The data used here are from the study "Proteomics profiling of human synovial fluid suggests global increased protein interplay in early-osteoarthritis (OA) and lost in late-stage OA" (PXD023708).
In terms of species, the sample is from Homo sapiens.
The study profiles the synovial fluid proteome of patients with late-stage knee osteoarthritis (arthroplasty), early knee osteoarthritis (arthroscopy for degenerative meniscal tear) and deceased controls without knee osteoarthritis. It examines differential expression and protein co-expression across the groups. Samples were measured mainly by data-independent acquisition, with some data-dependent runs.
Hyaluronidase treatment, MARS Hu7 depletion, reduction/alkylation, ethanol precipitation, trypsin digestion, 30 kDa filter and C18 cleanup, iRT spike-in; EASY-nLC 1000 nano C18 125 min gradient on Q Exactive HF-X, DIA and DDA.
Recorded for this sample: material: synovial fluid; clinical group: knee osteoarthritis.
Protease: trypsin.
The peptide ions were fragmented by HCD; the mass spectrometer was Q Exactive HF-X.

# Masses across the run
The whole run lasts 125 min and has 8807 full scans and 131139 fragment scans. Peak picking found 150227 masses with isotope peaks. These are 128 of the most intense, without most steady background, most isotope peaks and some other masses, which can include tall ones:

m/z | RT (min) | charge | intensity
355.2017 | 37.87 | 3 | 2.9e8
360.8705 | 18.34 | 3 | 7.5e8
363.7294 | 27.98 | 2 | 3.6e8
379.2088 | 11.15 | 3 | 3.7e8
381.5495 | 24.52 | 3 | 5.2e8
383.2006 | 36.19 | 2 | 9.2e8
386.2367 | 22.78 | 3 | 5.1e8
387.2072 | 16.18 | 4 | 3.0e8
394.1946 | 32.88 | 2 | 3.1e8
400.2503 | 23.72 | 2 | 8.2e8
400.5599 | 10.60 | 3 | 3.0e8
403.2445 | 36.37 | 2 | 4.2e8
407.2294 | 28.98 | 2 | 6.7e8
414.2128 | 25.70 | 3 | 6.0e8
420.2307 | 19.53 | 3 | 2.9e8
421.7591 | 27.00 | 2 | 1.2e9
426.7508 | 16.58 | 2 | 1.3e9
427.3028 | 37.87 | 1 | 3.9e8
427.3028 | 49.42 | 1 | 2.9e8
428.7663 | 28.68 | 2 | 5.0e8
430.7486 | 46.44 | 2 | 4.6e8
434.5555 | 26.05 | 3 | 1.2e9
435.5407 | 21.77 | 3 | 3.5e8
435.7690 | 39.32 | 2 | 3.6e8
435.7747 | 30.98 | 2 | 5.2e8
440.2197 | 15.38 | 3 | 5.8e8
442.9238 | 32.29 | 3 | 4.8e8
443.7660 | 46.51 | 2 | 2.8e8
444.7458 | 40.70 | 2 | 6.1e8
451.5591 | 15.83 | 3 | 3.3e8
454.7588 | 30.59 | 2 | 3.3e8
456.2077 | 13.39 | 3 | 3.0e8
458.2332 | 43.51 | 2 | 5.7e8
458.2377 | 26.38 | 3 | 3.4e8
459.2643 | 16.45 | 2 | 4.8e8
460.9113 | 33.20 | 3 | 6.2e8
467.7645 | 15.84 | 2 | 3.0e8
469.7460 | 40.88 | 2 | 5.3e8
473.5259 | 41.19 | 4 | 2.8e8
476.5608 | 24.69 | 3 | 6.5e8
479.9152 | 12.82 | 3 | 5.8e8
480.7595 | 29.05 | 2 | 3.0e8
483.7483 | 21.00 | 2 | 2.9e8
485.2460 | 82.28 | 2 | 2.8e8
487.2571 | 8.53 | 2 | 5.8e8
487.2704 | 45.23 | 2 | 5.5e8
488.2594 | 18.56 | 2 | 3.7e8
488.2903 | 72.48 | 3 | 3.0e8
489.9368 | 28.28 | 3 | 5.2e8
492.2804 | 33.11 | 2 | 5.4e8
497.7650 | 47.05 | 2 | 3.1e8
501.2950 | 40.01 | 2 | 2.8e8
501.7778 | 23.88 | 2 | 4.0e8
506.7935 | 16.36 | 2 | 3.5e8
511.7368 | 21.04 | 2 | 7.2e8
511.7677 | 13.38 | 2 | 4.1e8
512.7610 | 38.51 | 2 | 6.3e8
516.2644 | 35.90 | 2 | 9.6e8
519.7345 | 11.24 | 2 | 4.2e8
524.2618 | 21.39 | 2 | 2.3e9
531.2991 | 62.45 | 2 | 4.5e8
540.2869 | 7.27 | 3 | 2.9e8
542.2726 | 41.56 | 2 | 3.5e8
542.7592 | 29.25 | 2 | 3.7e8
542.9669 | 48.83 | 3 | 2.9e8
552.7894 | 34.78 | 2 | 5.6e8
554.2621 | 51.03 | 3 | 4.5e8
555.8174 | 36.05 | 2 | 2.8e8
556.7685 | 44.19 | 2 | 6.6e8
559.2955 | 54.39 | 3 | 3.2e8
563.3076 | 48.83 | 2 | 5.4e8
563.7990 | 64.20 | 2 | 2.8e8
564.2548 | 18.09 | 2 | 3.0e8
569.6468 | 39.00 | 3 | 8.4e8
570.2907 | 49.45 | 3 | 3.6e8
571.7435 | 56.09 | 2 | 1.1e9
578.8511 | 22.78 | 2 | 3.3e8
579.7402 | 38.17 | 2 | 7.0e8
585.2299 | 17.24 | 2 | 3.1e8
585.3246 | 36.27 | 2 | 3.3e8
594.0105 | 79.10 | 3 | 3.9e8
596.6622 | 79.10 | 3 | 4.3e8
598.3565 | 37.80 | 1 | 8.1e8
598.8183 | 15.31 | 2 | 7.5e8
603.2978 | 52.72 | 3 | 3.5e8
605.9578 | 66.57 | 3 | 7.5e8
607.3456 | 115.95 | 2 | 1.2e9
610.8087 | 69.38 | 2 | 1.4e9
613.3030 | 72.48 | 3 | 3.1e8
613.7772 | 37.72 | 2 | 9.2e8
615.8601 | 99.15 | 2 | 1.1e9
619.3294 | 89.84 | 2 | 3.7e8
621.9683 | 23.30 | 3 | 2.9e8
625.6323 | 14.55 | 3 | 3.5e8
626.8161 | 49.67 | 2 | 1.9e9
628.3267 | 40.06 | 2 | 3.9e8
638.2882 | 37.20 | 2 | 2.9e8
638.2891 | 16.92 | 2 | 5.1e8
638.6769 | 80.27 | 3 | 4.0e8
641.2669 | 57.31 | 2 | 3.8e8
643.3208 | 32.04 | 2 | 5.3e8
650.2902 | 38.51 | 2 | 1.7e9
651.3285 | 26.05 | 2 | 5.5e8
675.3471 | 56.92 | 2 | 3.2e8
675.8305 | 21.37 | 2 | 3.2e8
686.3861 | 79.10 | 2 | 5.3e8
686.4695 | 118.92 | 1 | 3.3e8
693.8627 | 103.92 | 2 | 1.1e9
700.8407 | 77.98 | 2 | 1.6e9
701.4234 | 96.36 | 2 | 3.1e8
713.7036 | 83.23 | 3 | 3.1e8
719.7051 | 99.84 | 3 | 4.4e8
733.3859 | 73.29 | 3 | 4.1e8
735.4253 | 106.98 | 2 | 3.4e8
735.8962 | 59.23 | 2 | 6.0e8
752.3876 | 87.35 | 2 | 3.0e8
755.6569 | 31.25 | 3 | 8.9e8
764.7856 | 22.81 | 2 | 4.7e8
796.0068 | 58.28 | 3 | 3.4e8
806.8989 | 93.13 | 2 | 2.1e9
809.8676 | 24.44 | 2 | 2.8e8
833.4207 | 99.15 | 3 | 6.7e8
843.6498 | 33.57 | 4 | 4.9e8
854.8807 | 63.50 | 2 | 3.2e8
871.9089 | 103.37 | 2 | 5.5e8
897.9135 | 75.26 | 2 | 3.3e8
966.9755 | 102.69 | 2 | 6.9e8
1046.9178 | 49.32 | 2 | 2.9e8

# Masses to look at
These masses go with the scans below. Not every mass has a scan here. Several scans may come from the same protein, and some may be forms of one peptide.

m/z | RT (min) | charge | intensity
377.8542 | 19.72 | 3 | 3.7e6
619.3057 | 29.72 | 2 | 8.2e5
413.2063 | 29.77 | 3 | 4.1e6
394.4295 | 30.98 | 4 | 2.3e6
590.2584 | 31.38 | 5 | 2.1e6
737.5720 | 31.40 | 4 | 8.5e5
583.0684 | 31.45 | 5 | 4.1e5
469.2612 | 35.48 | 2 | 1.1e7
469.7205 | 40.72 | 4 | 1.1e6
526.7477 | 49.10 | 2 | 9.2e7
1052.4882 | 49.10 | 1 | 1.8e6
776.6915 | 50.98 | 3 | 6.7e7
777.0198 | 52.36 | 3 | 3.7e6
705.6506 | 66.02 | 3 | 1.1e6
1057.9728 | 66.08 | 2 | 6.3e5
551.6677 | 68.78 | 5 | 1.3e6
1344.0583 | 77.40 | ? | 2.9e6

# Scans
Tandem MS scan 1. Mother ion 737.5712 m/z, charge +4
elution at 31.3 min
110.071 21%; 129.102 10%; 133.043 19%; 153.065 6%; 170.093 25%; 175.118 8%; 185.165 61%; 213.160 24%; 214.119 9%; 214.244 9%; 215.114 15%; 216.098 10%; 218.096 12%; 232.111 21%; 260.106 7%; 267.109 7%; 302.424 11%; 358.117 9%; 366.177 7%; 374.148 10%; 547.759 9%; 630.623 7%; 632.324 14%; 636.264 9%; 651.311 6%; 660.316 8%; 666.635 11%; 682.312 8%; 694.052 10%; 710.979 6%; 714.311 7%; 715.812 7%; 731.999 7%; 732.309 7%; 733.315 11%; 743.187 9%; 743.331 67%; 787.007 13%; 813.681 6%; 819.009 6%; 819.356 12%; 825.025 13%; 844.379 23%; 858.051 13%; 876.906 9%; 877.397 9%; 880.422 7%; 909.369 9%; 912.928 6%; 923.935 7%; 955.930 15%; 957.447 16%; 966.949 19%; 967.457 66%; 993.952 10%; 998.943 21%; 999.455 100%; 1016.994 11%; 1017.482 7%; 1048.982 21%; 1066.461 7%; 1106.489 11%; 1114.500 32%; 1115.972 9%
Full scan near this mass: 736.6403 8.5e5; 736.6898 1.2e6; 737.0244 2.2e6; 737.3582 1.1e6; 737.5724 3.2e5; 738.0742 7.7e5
Top candidate: GGTC[Carbamidomethyl]VNMPSGPHC[Carbamidomethyl]LC[Carbamidomethyl]PQHLTGNHC[Carbamidomethyl]QK
Confidence in the match: almost certain
From: Coagulation factor XII (F12, P00748)
Fragment ions: 110.07 is imm. H, 129.10 is y1-H2O, 133.04 is imm. C(cam), 216.10 is b3, 358.12 is b4-H2O, 374.15 is internal C[Carbamidomethyl]VN, 547.76 is y9(2+), 630.62 is y15(3+), 651.31 is y11-H2O(2+), 660.32 is y11(2+), 710.98 is y18(3+), 733.32 is p-NH3(4+), 743.33 is y6, 787.01 is y20(3+), 825.03 is y21(3+), 844.38 is y7, 858.05 is y22(3+), 876.91 is y14(2+), 957.45 is y8, 993.95 is y16(2+), 1114.50 is y19(2+)

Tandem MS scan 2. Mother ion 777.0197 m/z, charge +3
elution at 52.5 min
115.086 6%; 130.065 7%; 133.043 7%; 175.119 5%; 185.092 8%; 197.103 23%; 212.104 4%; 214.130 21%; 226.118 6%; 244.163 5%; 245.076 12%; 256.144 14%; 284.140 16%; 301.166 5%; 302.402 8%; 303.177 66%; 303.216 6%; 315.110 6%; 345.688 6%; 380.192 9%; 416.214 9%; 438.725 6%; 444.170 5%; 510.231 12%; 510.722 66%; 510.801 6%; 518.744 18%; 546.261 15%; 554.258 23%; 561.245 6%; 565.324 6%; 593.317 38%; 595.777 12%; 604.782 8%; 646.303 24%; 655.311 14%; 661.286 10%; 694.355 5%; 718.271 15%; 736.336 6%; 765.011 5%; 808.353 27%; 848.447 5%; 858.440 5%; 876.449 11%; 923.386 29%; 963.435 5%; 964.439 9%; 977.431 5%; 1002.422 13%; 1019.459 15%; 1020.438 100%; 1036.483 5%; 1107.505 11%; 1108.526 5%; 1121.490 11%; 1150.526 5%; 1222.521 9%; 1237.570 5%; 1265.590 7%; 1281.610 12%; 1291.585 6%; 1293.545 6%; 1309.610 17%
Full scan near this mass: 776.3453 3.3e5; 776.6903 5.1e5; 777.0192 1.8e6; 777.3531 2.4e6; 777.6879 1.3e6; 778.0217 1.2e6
Top candidate: GRPGPQPWC[Carbamidomethyl]ATTPN[Deamidated]FDQDQR
Confidence in the match: almost certain
From: Coagulation factor XII (F12, P00748)
Fragment ions: 133.04 is imm. C(cam), 175.12 is y1, 197.10 is b2-NH3, 214.13 is b2, 226.12 is internal PQ, 256.14 is internal PW-CO, 284.14 is internal PW, 303.18 is y2, 345.69 is b7(2+), 380.19 is internal PGPQ, 438.73 is b8(2+), 444.17 is internal PWC[Carbamidomethyl], 510.23 is b9-NH3(2+), 510.72 is y8(2+), 518.74 is b9(2+), 546.26 is y4, 554.26 is b10(2+), 561.25 is y9(2+), 565.32 is a6, 593.32 is b6, 595.78 is b11-H2O(2+), 604.78 is b11(2+), 646.30 is b12-H2O(2+), 655.31 is b12(2+), 661.29 is y5, 718.27 is internal PN[Deamidated]FDQD, 808.35 is y6, 848.45 is a8, 858.44 is b8-H2O, 876.45 is b8, 923.39 is y7, 1002.42 is y8-H2O, 1019.46 is b9-NH3, 1020.44 is y8, 1036.48 is b9, 1107.51 is b10, 1121.49 is y9, 1222.52 is y10, 1281.61 is a12, 1291.59 is b12-H2O, 1293.55 is y11, 1309.61 is b12

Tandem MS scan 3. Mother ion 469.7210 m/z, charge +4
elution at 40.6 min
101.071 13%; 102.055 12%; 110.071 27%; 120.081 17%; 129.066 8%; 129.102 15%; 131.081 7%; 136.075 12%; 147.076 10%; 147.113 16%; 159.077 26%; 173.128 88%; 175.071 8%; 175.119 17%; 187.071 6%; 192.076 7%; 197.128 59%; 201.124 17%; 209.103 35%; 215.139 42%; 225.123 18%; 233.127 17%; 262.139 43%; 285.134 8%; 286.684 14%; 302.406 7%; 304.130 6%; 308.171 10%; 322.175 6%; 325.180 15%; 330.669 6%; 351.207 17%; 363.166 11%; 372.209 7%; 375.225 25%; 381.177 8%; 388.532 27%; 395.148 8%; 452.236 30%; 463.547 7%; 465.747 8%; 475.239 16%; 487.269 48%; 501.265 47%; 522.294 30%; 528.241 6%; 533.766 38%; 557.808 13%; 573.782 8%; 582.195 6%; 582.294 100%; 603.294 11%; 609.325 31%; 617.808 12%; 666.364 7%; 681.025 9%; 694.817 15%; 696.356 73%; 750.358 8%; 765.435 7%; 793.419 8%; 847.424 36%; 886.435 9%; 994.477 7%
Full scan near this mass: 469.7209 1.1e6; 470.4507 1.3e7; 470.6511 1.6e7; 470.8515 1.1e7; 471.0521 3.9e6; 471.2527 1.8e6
Top candidate: TVTGEPC[Carbamidomethyl]HFPFQYHR
Confidence in the match: highly likely
From: Coagulation factor XII (F12, P00748)
Fragment ions: 101.07 is imm. Q, 102.06 is imm. E, 110.07 is imm. H, 120.08 is imm. F, 136.08 is imm. Y, 173.13 is a2, 175.12 is y1, 201.12 is b2, 395.15 is internal PC[Carbamidomethyl]H, 463.55 is y10(3+), 475.24 is y3, 603.29 is y4, 694.82 is y10(2+), 750.36 is y5, 847.42 is y6, 994.48 is y7

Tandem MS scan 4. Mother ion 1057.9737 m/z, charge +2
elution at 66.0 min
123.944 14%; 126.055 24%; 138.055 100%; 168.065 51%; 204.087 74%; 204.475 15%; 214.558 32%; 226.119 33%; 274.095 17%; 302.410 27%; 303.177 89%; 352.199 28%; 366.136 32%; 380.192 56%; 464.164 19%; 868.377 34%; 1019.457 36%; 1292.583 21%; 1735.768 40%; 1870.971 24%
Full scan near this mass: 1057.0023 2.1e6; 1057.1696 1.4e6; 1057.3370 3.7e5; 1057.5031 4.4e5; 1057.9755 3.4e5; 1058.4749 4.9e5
Top candidate: PGPQPWC[Carbamidomethyl]ATTPNFDQDQR
Confidence in the match: about even
From: Coagulation factor XII (F12, P00748), if the peptide is right
Fragment ions: 303.18 is y2, 352.20 is a4, 380.19 is b4, 868.38 is y14(2+), 1019.46 is y8, 1292.58 is y11

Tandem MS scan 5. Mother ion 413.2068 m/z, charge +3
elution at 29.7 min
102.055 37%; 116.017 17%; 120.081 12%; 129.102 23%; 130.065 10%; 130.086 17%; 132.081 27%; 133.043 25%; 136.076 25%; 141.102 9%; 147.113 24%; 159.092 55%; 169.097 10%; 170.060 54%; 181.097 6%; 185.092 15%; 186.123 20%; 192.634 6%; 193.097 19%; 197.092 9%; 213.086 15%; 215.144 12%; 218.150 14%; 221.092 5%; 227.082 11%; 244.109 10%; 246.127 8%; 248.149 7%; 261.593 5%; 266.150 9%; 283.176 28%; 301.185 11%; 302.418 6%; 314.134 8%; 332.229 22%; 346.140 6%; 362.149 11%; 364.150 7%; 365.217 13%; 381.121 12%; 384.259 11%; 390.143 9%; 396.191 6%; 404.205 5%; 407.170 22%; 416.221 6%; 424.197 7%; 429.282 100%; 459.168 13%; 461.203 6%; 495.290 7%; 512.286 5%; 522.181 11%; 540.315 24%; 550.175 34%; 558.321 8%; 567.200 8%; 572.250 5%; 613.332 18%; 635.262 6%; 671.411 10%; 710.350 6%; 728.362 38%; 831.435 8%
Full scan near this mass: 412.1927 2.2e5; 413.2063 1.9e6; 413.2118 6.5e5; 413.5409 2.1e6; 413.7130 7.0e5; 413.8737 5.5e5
Top candidate: WGYC[Carbamidomethyl]LEPK[Carbamidomethyl]K
Confidence in the match: highly likely
From: Coagulation factor XII (F12, P00748)
Fragment ions: 102.06 is imm. E, 129.10 is y1-H2O, 130.09 is y1-NH3, 133.04 is imm. C(cam), 136.08 is imm. Y, 147.11 is y1, 159.09 is imm. W, 215.14 is y3(2+), 244.11 is b2, 332.23 is y2, 381.12 is internal GYC[Carbamidomethyl], 407.17 is b3, 416.22 is y6(2+), 429.28 is y3, 540.32 is y4-H2O, 558.32 is y4, 567.20 is b4, 671.41 is y5, 831.44 is y6

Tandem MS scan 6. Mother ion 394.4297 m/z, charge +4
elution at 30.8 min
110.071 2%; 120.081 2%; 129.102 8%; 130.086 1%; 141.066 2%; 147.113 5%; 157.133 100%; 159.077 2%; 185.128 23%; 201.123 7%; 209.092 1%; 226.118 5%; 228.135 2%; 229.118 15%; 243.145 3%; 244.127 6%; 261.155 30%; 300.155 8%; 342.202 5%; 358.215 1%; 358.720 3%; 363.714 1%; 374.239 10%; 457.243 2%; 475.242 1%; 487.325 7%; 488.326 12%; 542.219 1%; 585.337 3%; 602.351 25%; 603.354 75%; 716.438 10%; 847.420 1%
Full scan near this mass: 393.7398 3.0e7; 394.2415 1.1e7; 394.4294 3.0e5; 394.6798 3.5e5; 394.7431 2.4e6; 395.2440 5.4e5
Top candidate: GEPC[Carbamidomethyl]HFPFQYHR
Confidence in the match: about even
From: Coagulation factor XII (F12, P00748), if the peptide is right
Fragment ions: 110.07 is imm. H, 120.08 is imm. F, 159.08 is a2, 475.24 is y3, 542.22 is b9-NH3(2+), 847.42 is y6

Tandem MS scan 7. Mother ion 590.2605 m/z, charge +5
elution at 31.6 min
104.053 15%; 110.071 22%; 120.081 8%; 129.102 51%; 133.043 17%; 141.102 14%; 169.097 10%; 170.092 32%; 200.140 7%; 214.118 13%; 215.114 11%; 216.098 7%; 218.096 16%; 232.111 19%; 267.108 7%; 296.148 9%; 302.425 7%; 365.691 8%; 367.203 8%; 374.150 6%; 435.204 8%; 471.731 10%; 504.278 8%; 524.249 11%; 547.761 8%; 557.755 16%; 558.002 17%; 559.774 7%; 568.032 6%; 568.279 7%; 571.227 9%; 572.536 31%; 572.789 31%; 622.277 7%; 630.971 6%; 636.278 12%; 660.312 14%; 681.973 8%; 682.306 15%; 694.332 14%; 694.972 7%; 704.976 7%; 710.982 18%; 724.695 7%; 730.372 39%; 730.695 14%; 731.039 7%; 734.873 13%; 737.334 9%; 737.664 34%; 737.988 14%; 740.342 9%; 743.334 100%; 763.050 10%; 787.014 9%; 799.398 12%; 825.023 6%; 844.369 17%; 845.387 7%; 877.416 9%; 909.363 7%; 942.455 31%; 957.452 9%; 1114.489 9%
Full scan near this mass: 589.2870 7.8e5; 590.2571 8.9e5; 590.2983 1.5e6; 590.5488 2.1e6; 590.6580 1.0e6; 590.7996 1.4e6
The same neutral mass as scan 1, in a different charge state and at about the same time. The peaks in common include scan 1's y7, y8, y9(2+), y11(2+), y18(3+), y19(2+), y20(3+) and y21(3+).
Top candidate: GGTC[Carbamidomethyl]VNMPSGPHC[Carbamidomethyl]LC[Carbamidomethyl]PQHLTGNHC[Carbamidomethyl]QK
Confidence in the match: almost certain
From: Coagulation factor XII (F12, P00748)
Fragment ions: 104.05 is imm. M, 110.07 is imm. H, 129.10 is y1-H2O, 133.04 is imm. C(cam), 216.10 is b3, 374.15 is internal C[Carbamidomethyl]VN, 435.20 is y3, 547.76 is y9(2+), 571.23 is b6-H2O, 660.31 is y11(2+), 681.97 is y17(3+), 682.31 is y17(3+) 13C, 710.98 is y18(3+), 740.34 is y12(2+), 743.33 is y6, 787.01 is y20(3+), 825.02 is y21(3+), 844.37 is y7, 957.45 is y8, 1114.49 is y19(2+)

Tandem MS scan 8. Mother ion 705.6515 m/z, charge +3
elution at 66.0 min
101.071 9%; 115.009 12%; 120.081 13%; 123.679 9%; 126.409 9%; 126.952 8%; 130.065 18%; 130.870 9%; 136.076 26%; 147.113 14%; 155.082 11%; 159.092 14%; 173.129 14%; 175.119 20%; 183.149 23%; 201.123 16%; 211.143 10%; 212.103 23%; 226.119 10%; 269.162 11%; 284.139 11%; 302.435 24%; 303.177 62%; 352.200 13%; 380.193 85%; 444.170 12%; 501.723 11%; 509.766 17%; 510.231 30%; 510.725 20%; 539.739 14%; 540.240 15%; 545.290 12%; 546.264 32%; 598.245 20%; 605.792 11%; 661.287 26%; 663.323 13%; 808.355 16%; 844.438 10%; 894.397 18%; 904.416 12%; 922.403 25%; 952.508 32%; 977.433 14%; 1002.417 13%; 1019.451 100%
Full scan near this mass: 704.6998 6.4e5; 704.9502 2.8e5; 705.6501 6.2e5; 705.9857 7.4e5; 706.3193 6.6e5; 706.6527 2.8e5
Against scan 2, this peptide measures about 214.10 Da lighter. Recurring here: that scan's y1, y2, y4, y5 and y6.
Top candidate: PGPQPWC[Carbamidomethyl]ATTPNFDQDQR
Confidence in the match: almost certain
From: Coagulation factor XII (F12, P00748)
Fragment ions: 101.07 is imm. Q, 120.08 is imm. F, 155.08 is b2, 159.09 is imm. W, 175.12 is y1, 212.10 is internal PN, 226.12 is internal PQ, 284.14 is internal PW, 303.18 is y2, 352.20 is a4, 380.19 is b4, 444.17 is internal PWC[Carbamidomethyl], 501.72 is y8-NH3(2+), 510.23 is y8(2+), 546.26 is y4, 661.29 is y5, 663.32 is b6, 808.36 is y6, 894.40 is b8, 922.40 is y7, 977.43 is b9-H2O, 1002.42 is y8-NH3, 1019.45 is y8

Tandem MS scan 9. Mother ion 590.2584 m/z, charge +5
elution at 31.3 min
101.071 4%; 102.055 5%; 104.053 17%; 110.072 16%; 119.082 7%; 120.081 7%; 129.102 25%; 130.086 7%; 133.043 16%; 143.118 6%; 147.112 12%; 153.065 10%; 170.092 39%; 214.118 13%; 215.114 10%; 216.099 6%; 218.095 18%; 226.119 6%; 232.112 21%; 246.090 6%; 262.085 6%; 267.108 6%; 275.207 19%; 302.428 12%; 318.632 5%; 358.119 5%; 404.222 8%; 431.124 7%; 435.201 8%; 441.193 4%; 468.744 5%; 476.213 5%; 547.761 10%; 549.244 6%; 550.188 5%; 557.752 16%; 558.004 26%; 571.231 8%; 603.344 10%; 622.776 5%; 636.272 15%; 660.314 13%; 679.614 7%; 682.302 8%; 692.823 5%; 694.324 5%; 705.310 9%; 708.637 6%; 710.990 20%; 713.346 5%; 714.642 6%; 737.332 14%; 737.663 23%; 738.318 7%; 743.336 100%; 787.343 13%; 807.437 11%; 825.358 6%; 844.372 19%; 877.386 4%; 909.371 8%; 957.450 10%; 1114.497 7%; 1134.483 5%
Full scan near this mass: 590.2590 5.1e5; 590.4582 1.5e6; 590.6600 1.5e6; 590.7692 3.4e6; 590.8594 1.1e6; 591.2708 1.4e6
Same neutral mass as scan 1, at another charge and at about the same time. The peaks in common include scan 1's b3, y6, y7, y8, y9(2+), y11(2+), y18(3+) and y19(2+).
Top candidate: GGTC[Carbamidomethyl]VNMPSGPHC[Carbamidomethyl]LC[Carbamidomethyl]PQHLTGNHC[Carbamidomethyl]QK
Confidence in the match: highly likely
From: Coagulation factor XII (F12, P00748)
Fragment ions: 101.07 is imm. Q, 104.05 is imm. M, 110.07 is imm. H, 129.10 is y1-H2O, 130.09 is y1-NH3, 133.04 is imm. C(cam), 147.11 is y1, 216.10 is b3, 358.12 is b4-H2O, 435.20 is y3, 547.76 is y9(2+), 571.23 is b6-H2O, 660.31 is y11(2+), 710.99 is y18(3+), 743.34 is y6, 844.37 is y7, 957.45 is y8, 1114.50 is y19(2+)

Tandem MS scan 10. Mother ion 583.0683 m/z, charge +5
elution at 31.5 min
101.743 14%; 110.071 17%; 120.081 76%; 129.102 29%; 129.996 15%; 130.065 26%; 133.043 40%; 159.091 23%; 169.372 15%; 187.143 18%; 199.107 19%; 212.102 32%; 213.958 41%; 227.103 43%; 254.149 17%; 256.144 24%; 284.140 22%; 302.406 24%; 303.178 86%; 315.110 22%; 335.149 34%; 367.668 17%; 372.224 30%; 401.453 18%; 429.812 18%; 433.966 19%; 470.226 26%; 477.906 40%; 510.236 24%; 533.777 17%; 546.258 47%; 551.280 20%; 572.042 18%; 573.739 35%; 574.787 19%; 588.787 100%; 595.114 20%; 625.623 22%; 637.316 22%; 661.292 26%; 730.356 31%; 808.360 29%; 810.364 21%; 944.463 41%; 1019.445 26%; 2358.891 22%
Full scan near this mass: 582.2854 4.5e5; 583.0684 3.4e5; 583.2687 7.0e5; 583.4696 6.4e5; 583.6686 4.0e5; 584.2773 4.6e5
Top candidate: C[Carbamidomethyl]THK[Carbamidomethyl]GRPGPQPWC[Carbamidomethyl]ATTPNFDQDQR
Confidence in the match: less likely
Close rivals: C[Carbamidomethyl]TH[Carbamidomethyl]KGRPGPQPWC[Carbamidomethyl]ATTPNFDQDQR, less likely
The fragments leave the site open.
From: Coagulation factor XII (F12, P00748), if the peptide is right
Fragment ions (top candidate): 110.07 is imm. H, 120.08 is imm. F, 133.04 is a1, 159.09 is imm. W, 199.11 is internal TP, 212.10 is internal PN, 256.14 is internal PW-CO, 284.14 is internal PW, 303.18 is y2, 510.24 is y8(2+), 546.26 is y4, 588.79 is b10(2+), 637.32 is b11(2+), 661.29 is y5, 730.36 is b12(2+), 808.36 is y6, 810.36 is b13(2+), 1019.45 is y8

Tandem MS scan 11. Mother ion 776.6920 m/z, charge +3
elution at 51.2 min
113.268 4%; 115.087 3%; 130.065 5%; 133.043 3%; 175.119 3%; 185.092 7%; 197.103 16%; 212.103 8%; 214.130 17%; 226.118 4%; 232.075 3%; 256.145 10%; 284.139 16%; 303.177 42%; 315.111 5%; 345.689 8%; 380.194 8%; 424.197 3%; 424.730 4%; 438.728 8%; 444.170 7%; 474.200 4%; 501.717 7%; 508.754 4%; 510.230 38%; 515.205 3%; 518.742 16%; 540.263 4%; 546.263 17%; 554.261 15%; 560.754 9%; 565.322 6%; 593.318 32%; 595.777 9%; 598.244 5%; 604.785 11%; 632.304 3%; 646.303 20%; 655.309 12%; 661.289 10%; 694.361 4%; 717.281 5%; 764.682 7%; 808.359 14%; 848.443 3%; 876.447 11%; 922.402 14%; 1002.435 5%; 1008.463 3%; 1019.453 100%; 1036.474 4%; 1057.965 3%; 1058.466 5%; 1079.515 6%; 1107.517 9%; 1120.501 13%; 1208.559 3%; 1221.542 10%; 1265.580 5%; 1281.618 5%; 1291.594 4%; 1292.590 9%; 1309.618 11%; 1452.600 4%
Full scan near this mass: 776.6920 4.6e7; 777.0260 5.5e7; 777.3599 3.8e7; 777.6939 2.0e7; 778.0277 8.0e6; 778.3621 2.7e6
Relative to scan 2, this peptide measures about 0.98 Da lighter. Recurring here: scan 2's b11(2+), b12, b12(2+), y1, y2, y4, y5 and y6. Moved by the same mass, divided by the ion's charge: scan 2's y7 to 922.40, y8 to 1019.45, y8(2+) to 510.23, y9 to 1120.50, y9(2+) to 560.75.
Top candidate: GRPGPQPWC[Carbamidomethyl]ATTPNFDQDQR
Confidence in the match: almost certain
From: Coagulation factor XII (F12, P00748)
Fragment ions: 133.04 is imm. C(cam), 175.12 is y1, 197.10 is b2-NH3, 212.10 is internal PN, 214.13 is b2, 226.12 is internal PQ, 232.08 is internal C[Carbamidomethyl]A, 256.15 is internal PW-CO, 284.14 is internal PW, 303.18 is y2, 345.69 is b7(2+), 380.19 is internal PGPQ, 438.73 is b8(2+), 444.17 is internal PWC[Carbamidomethyl], 474.20 is internal PNFD, 501.72 is y8-NH3(2+), 510.23 is y8(2+), 515.21 is internal PWC[Carbamidomethyl]A, 518.74 is b9(2+), 546.26 is y4, 554.26 is b10(2+), 560.75 is y9(2+), 565.32 is a6, 593.32 is b6, 595.78 is b11-H2O(2+), 604.79 is b11(2+), 646.30 is b12-H2O(2+), 655.31 is b12(2+), 661.29 is y5, 717.28 is internal PNFDQD, 808.36 is y6, 876.45 is b8, 922.40 is y7, 1002.44 is y8-NH3, 1019.45 is y8, 1036.47 is b9, 1057.97 is y18(2+), 1058.47 is y18(2+) 13C, 1079.52 is a10, 1107.52 is b10, 1120.50 is y9, 1208.56 is b11, 1221.54 is y10, 1281.62 is a12, 1291.59 is b12-H2O, 1292.59 is y11, 1309.62 is b12

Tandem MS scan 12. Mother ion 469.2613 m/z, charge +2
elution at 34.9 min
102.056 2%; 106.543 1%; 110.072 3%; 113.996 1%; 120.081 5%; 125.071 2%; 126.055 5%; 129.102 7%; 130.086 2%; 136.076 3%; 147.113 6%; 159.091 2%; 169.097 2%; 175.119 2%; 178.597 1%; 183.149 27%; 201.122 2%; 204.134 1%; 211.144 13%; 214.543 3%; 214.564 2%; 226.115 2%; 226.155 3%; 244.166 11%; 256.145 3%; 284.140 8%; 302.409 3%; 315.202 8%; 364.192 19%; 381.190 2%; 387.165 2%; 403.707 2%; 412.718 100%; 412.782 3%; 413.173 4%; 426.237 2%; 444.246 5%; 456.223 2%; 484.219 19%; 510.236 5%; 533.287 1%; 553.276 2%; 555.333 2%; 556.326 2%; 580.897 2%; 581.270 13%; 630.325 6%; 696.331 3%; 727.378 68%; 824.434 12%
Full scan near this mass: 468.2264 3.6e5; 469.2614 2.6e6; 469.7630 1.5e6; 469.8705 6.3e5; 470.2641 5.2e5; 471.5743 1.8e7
Top candidate: IPPWEAPK
Confidence in the match: almost certain
From: Coagulation factor XII (F12, P00748)
Fragment ions: 102.06 is imm. E, 129.10 is y1-H2O, 130.09 is y1-NH3, 147.11 is y1, 159.09 is imm. W, 169.10 is internal AP, 183.15 is a2, 211.14 is b2, 226.16 is y2-H2O, 244.17 is y2, 256.15 is internal PW-CO, 284.14 is internal PW, 315.20 is y3, 364.19 is y6(2+), 381.19 is internal PPW, 387.17 is internal WEA, 412.72 is y7(2+), 426.24 is y4-H2O, 444.25 is y4, 484.22 is internal PWEA, 510.24 is internal PPWE, 581.27 is internal PPWEA, 630.33 is y5, 727.38 is y6, 824.43 is y7

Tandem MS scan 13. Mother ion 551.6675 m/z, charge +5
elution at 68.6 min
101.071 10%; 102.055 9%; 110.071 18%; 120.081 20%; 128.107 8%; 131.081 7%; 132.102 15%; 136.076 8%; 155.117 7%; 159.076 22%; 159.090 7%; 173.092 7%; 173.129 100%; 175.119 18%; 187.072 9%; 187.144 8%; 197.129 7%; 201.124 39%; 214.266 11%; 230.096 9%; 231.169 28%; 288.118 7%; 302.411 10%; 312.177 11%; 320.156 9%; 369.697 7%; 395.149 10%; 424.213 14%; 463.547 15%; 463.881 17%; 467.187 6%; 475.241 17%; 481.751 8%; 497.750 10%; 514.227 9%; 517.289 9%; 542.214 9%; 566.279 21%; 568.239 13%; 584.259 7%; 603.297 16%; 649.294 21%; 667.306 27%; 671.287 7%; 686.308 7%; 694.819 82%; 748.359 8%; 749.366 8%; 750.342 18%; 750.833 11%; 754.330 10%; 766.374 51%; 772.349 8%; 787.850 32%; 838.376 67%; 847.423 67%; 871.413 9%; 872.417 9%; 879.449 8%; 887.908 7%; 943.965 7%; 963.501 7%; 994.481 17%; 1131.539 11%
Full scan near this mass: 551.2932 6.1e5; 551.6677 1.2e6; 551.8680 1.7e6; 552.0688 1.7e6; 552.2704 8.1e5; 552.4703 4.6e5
Relative to scan 3, this peptide measures about 878.45 Da heavier. Recurring here: scan 3's y1, y3, y4, y6, y7, y10(2+) and y10(3+).
Top candidate: AEEHTVVLTVTGEPC[Carbamidomethyl]HFPFQYHR
Confidence in the match: almost certain
From: Coagulation factor XII (F12, P00748)
Fragment ions: 101.07 is imm. Q, 102.06 is imm. E, 110.07 is imm. H, 120.08 is imm. F, 131.08 is internal TG-CO, 136.08 is imm. Y, 159.08 is internal TG, 173.09 is a2, 173.13 is internal TV-CO, 175.12 is y1, 187.07 is internal GE, 201.12 is internal TV, 288.12 is internal TGE, 312.18 is y2, 395.15 is internal PC[Carbamidomethyl]H, 424.21 is y6(2+), 463.55 is y10(3+), 463.88 is y10(3+) 13C, 467.19 is b4, 475.24 is y3, 481.75 is b9-H2O(2+), 497.75 is y7(2+), 542.21 is internal PC[Carbamidomethyl]HF, 566.28 is y8(2+), 568.24 is b5, 603.30 is y4, 649.29 is b6-H2O, 667.31 is b6, 686.31 is y10-NH3(2+), 694.82 is y10(2+), 748.36 is b7-H2O, 750.34 is y11-H2O(2+), 750.83 is y11-NH3(2+), 766.37 is b7, 787.85 is y12(2+), 838.38 is y13(2+), 847.42 is y6, 879.45 is b8, 887.91 is y14(2+), 994.48 is y7, 1131.54 is y8

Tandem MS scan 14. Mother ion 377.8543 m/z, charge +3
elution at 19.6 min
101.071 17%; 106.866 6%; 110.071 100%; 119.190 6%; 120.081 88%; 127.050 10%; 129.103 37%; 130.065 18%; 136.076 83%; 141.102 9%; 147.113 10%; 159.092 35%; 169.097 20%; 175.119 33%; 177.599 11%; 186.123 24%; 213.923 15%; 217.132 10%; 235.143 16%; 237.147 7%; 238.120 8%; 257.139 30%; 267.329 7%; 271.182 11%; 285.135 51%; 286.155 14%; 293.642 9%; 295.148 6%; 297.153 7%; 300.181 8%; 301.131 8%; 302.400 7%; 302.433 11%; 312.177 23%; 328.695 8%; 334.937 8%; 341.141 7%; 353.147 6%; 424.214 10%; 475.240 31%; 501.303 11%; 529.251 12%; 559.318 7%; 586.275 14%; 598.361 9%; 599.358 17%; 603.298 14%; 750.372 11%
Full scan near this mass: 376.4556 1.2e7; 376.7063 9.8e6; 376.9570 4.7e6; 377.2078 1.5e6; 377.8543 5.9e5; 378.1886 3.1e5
Compared with scan 3, this peptide measures about 744.31 Da lighter. The peaks in common include that scan's y1, y3, y4 and y5.
Top candidate: HFPFQYHR
Confidence in the match: almost certain
From: Coagulation factor XII (F12, P00748)
Fragment ions: 101.07 is imm. Q, 110.07 is imm. H, 120.08 is imm. F, 136.08 is imm. Y, 175.12 is y1, 238.12 is y3(2+), 257.14 is a2, 285.14 is b2, 293.64 is y4-NH3(2+), 295.15 is y2-NH3, 301.13 is internal YH, 312.18 is y2, 424.21 is y6(2+), 475.24 is y3, 529.25 is b4, 586.28 is y4-NH3, 603.30 is y4, 750.37 is y5

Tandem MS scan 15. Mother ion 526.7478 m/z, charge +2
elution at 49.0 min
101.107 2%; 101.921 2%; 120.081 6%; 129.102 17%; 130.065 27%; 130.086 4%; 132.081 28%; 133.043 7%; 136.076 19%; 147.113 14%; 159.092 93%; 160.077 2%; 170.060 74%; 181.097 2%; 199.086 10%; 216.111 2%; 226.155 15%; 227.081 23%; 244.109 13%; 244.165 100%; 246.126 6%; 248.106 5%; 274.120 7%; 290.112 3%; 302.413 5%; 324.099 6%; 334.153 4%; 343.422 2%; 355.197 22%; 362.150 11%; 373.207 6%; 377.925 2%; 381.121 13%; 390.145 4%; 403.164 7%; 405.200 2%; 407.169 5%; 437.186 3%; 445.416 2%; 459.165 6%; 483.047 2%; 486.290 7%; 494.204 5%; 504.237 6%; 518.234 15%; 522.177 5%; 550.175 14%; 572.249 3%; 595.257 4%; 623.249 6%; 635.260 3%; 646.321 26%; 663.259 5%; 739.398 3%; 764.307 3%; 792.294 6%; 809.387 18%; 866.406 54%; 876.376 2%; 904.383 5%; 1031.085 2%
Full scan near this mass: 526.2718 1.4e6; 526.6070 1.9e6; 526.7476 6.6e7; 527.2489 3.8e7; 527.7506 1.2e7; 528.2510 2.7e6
Compared with scan 5, the neutral mass is about 185.12 Da lighter. Shared peaks include scan 5's b2, b3 and y1. Shifted by that mass: that scan's y3 to 244.17 (y2 here), y4 to 373.21 (y3 here), y5 to 486.29 (y4 here), y6 to 646.32 (y5 here).
Top candidate: WGYC[Carbamidomethyl]LEPK
Confidence in the match: almost certain
From: Coagulation factor XII (F12, P00748)
Fragment ions: 101.11 is imm. K, 129.10 is y1-H2O, 130.09 is y1-NH3, 133.04 is imm. C(cam), 136.08 is imm. Y, 147.11 is y1, 159.09 is imm. W, 216.11 is a2, 226.16 is y2-H2O, 244.11 is b2, 244.17 is y2, 246.13 is internal C[Carbamidomethyl]L-CO, 274.12 is internal C[Carbamidomethyl]L, 324.10 is internal YC[Carbamidomethyl], 355.20 is y3-H2O, 373.21 is y3, 381.12 is internal GYC[Carbamidomethyl], 403.16 is internal C[Carbamidomethyl]LE, 405.20 is y6(2+), 407.17 is b3, 437.19 is internal YC[Carbamidomethyl]L, 486.29 is y4, 494.20 is internal GYC[Carbamidomethyl]L, 518.23 is p-NH3(2+), 646.32 is y5, 809.39 is y6, 866.41 is y7

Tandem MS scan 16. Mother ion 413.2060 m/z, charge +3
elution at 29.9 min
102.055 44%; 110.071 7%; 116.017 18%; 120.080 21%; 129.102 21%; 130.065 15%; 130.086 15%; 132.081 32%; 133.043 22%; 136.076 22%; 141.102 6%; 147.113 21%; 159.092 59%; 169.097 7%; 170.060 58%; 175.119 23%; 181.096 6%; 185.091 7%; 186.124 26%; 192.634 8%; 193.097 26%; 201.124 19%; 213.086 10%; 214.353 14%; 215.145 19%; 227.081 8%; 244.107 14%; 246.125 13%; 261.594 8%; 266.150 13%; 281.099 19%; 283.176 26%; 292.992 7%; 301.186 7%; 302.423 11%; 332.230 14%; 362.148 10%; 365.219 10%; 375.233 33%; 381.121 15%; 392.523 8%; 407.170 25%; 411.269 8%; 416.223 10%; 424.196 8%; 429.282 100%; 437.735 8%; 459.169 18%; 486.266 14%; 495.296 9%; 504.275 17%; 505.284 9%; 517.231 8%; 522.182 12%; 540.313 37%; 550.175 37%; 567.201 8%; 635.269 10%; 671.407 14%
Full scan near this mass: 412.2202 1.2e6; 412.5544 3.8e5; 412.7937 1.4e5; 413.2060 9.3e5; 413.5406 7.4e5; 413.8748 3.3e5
The same precursor as scan 5 and at about the same time. Recurring here: scan 5's b3, b4, y1, y2, y3, y3(2+), y5 and y6(2+).
Top candidate: WGYC[Carbamidomethyl]LEPK[Carbamidomethyl]K
Confidence in the match: highly likely
From: Coagulation factor XII (F12, P00748)
Fragment ions: 102.06 is imm. E, 129.10 is y1-H2O, 130.09 is y1-NH3, 133.04 is imm. C(cam), 136.08 is imm. Y, 147.11 is y1, 159.09 is imm. W, 215.15 is y3(2+), 244.11 is b2, 332.23 is y2, 381.12 is internal GYC[Carbamidomethyl], 407.17 is b3, 411.27 is y3-H2O, 416.22 is y6(2+), 429.28 is y3, 540.31 is y4-H2O, 567.20 is b4, 671.41 is y5

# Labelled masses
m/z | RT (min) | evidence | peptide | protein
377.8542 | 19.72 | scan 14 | HFPFQYHR | F12
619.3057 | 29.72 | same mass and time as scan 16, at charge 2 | WGYC[Carbamidomethyl]LEPK[Carbamidomethyl]K | F12
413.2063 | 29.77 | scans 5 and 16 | WGYC[Carbamidomethyl]LEPK[Carbamidomethyl]K | F12
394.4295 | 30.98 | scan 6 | GEPC[Carbamidomethyl]HFPFQYHR (only a guess) | F12, if the peptide is right
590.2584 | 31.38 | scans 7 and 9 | GGTC[Carbamidomethyl]VNMPSGPHC[Carbamidomethyl]LC[Carbamidomethyl]PQHLTGNHC[Carbamidomethyl]QK | F12
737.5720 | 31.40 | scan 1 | GGTC[Carbamidomethyl]VNMPSGPHC[Carbamidomethyl]LC[Carbamidomethyl]PQHLTGNHC[Carbamidomethyl]QK | F12
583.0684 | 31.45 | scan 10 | C[Carbamidomethyl]THK[Carbamidomethyl]GRPGPQPWC[Carbamidomethyl]ATTPNFDQDQR (only a guess) | F12, if the peptide is right
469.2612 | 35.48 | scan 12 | IPPWEAPK | F12
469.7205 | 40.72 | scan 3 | TVTGEPC[Carbamidomethyl]HFPFQYHR | F12
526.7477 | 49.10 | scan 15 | WGYC[Carbamidomethyl]LEPK | F12
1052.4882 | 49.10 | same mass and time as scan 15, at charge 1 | WGYC[Carbamidomethyl]LEPK | F12
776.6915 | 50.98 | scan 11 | GRPGPQPWC[Carbamidomethyl]ATTPNFDQDQR | F12
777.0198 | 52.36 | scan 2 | GRPGPQPWC[Carbamidomethyl]ATTPN[Deamidated]FDQDQR | F12
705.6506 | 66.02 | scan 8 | PGPQPWC[Carbamidomethyl]ATTPNFDQDQR | F12
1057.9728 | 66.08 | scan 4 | PGPQPWC[Carbamidomethyl]ATTPNFDQDQR (uncertain) | F12, if the peptide is right
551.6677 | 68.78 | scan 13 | AEEHTVVLTVTGEPC[Carbamidomethyl]HFPFQYHR | F12
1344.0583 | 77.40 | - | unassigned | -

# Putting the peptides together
- Scans 1, 2, 3, 5, 7, 8, 9, 11, 12, 13, 14, 15 and 16: 9 peptides of Coagulation factor XII (F12, P00748). These scans cover residues 20-27, 33-55, 65-93 and 107-132 of its 615 residues. Scans 4, 6 and 10 may belong here too.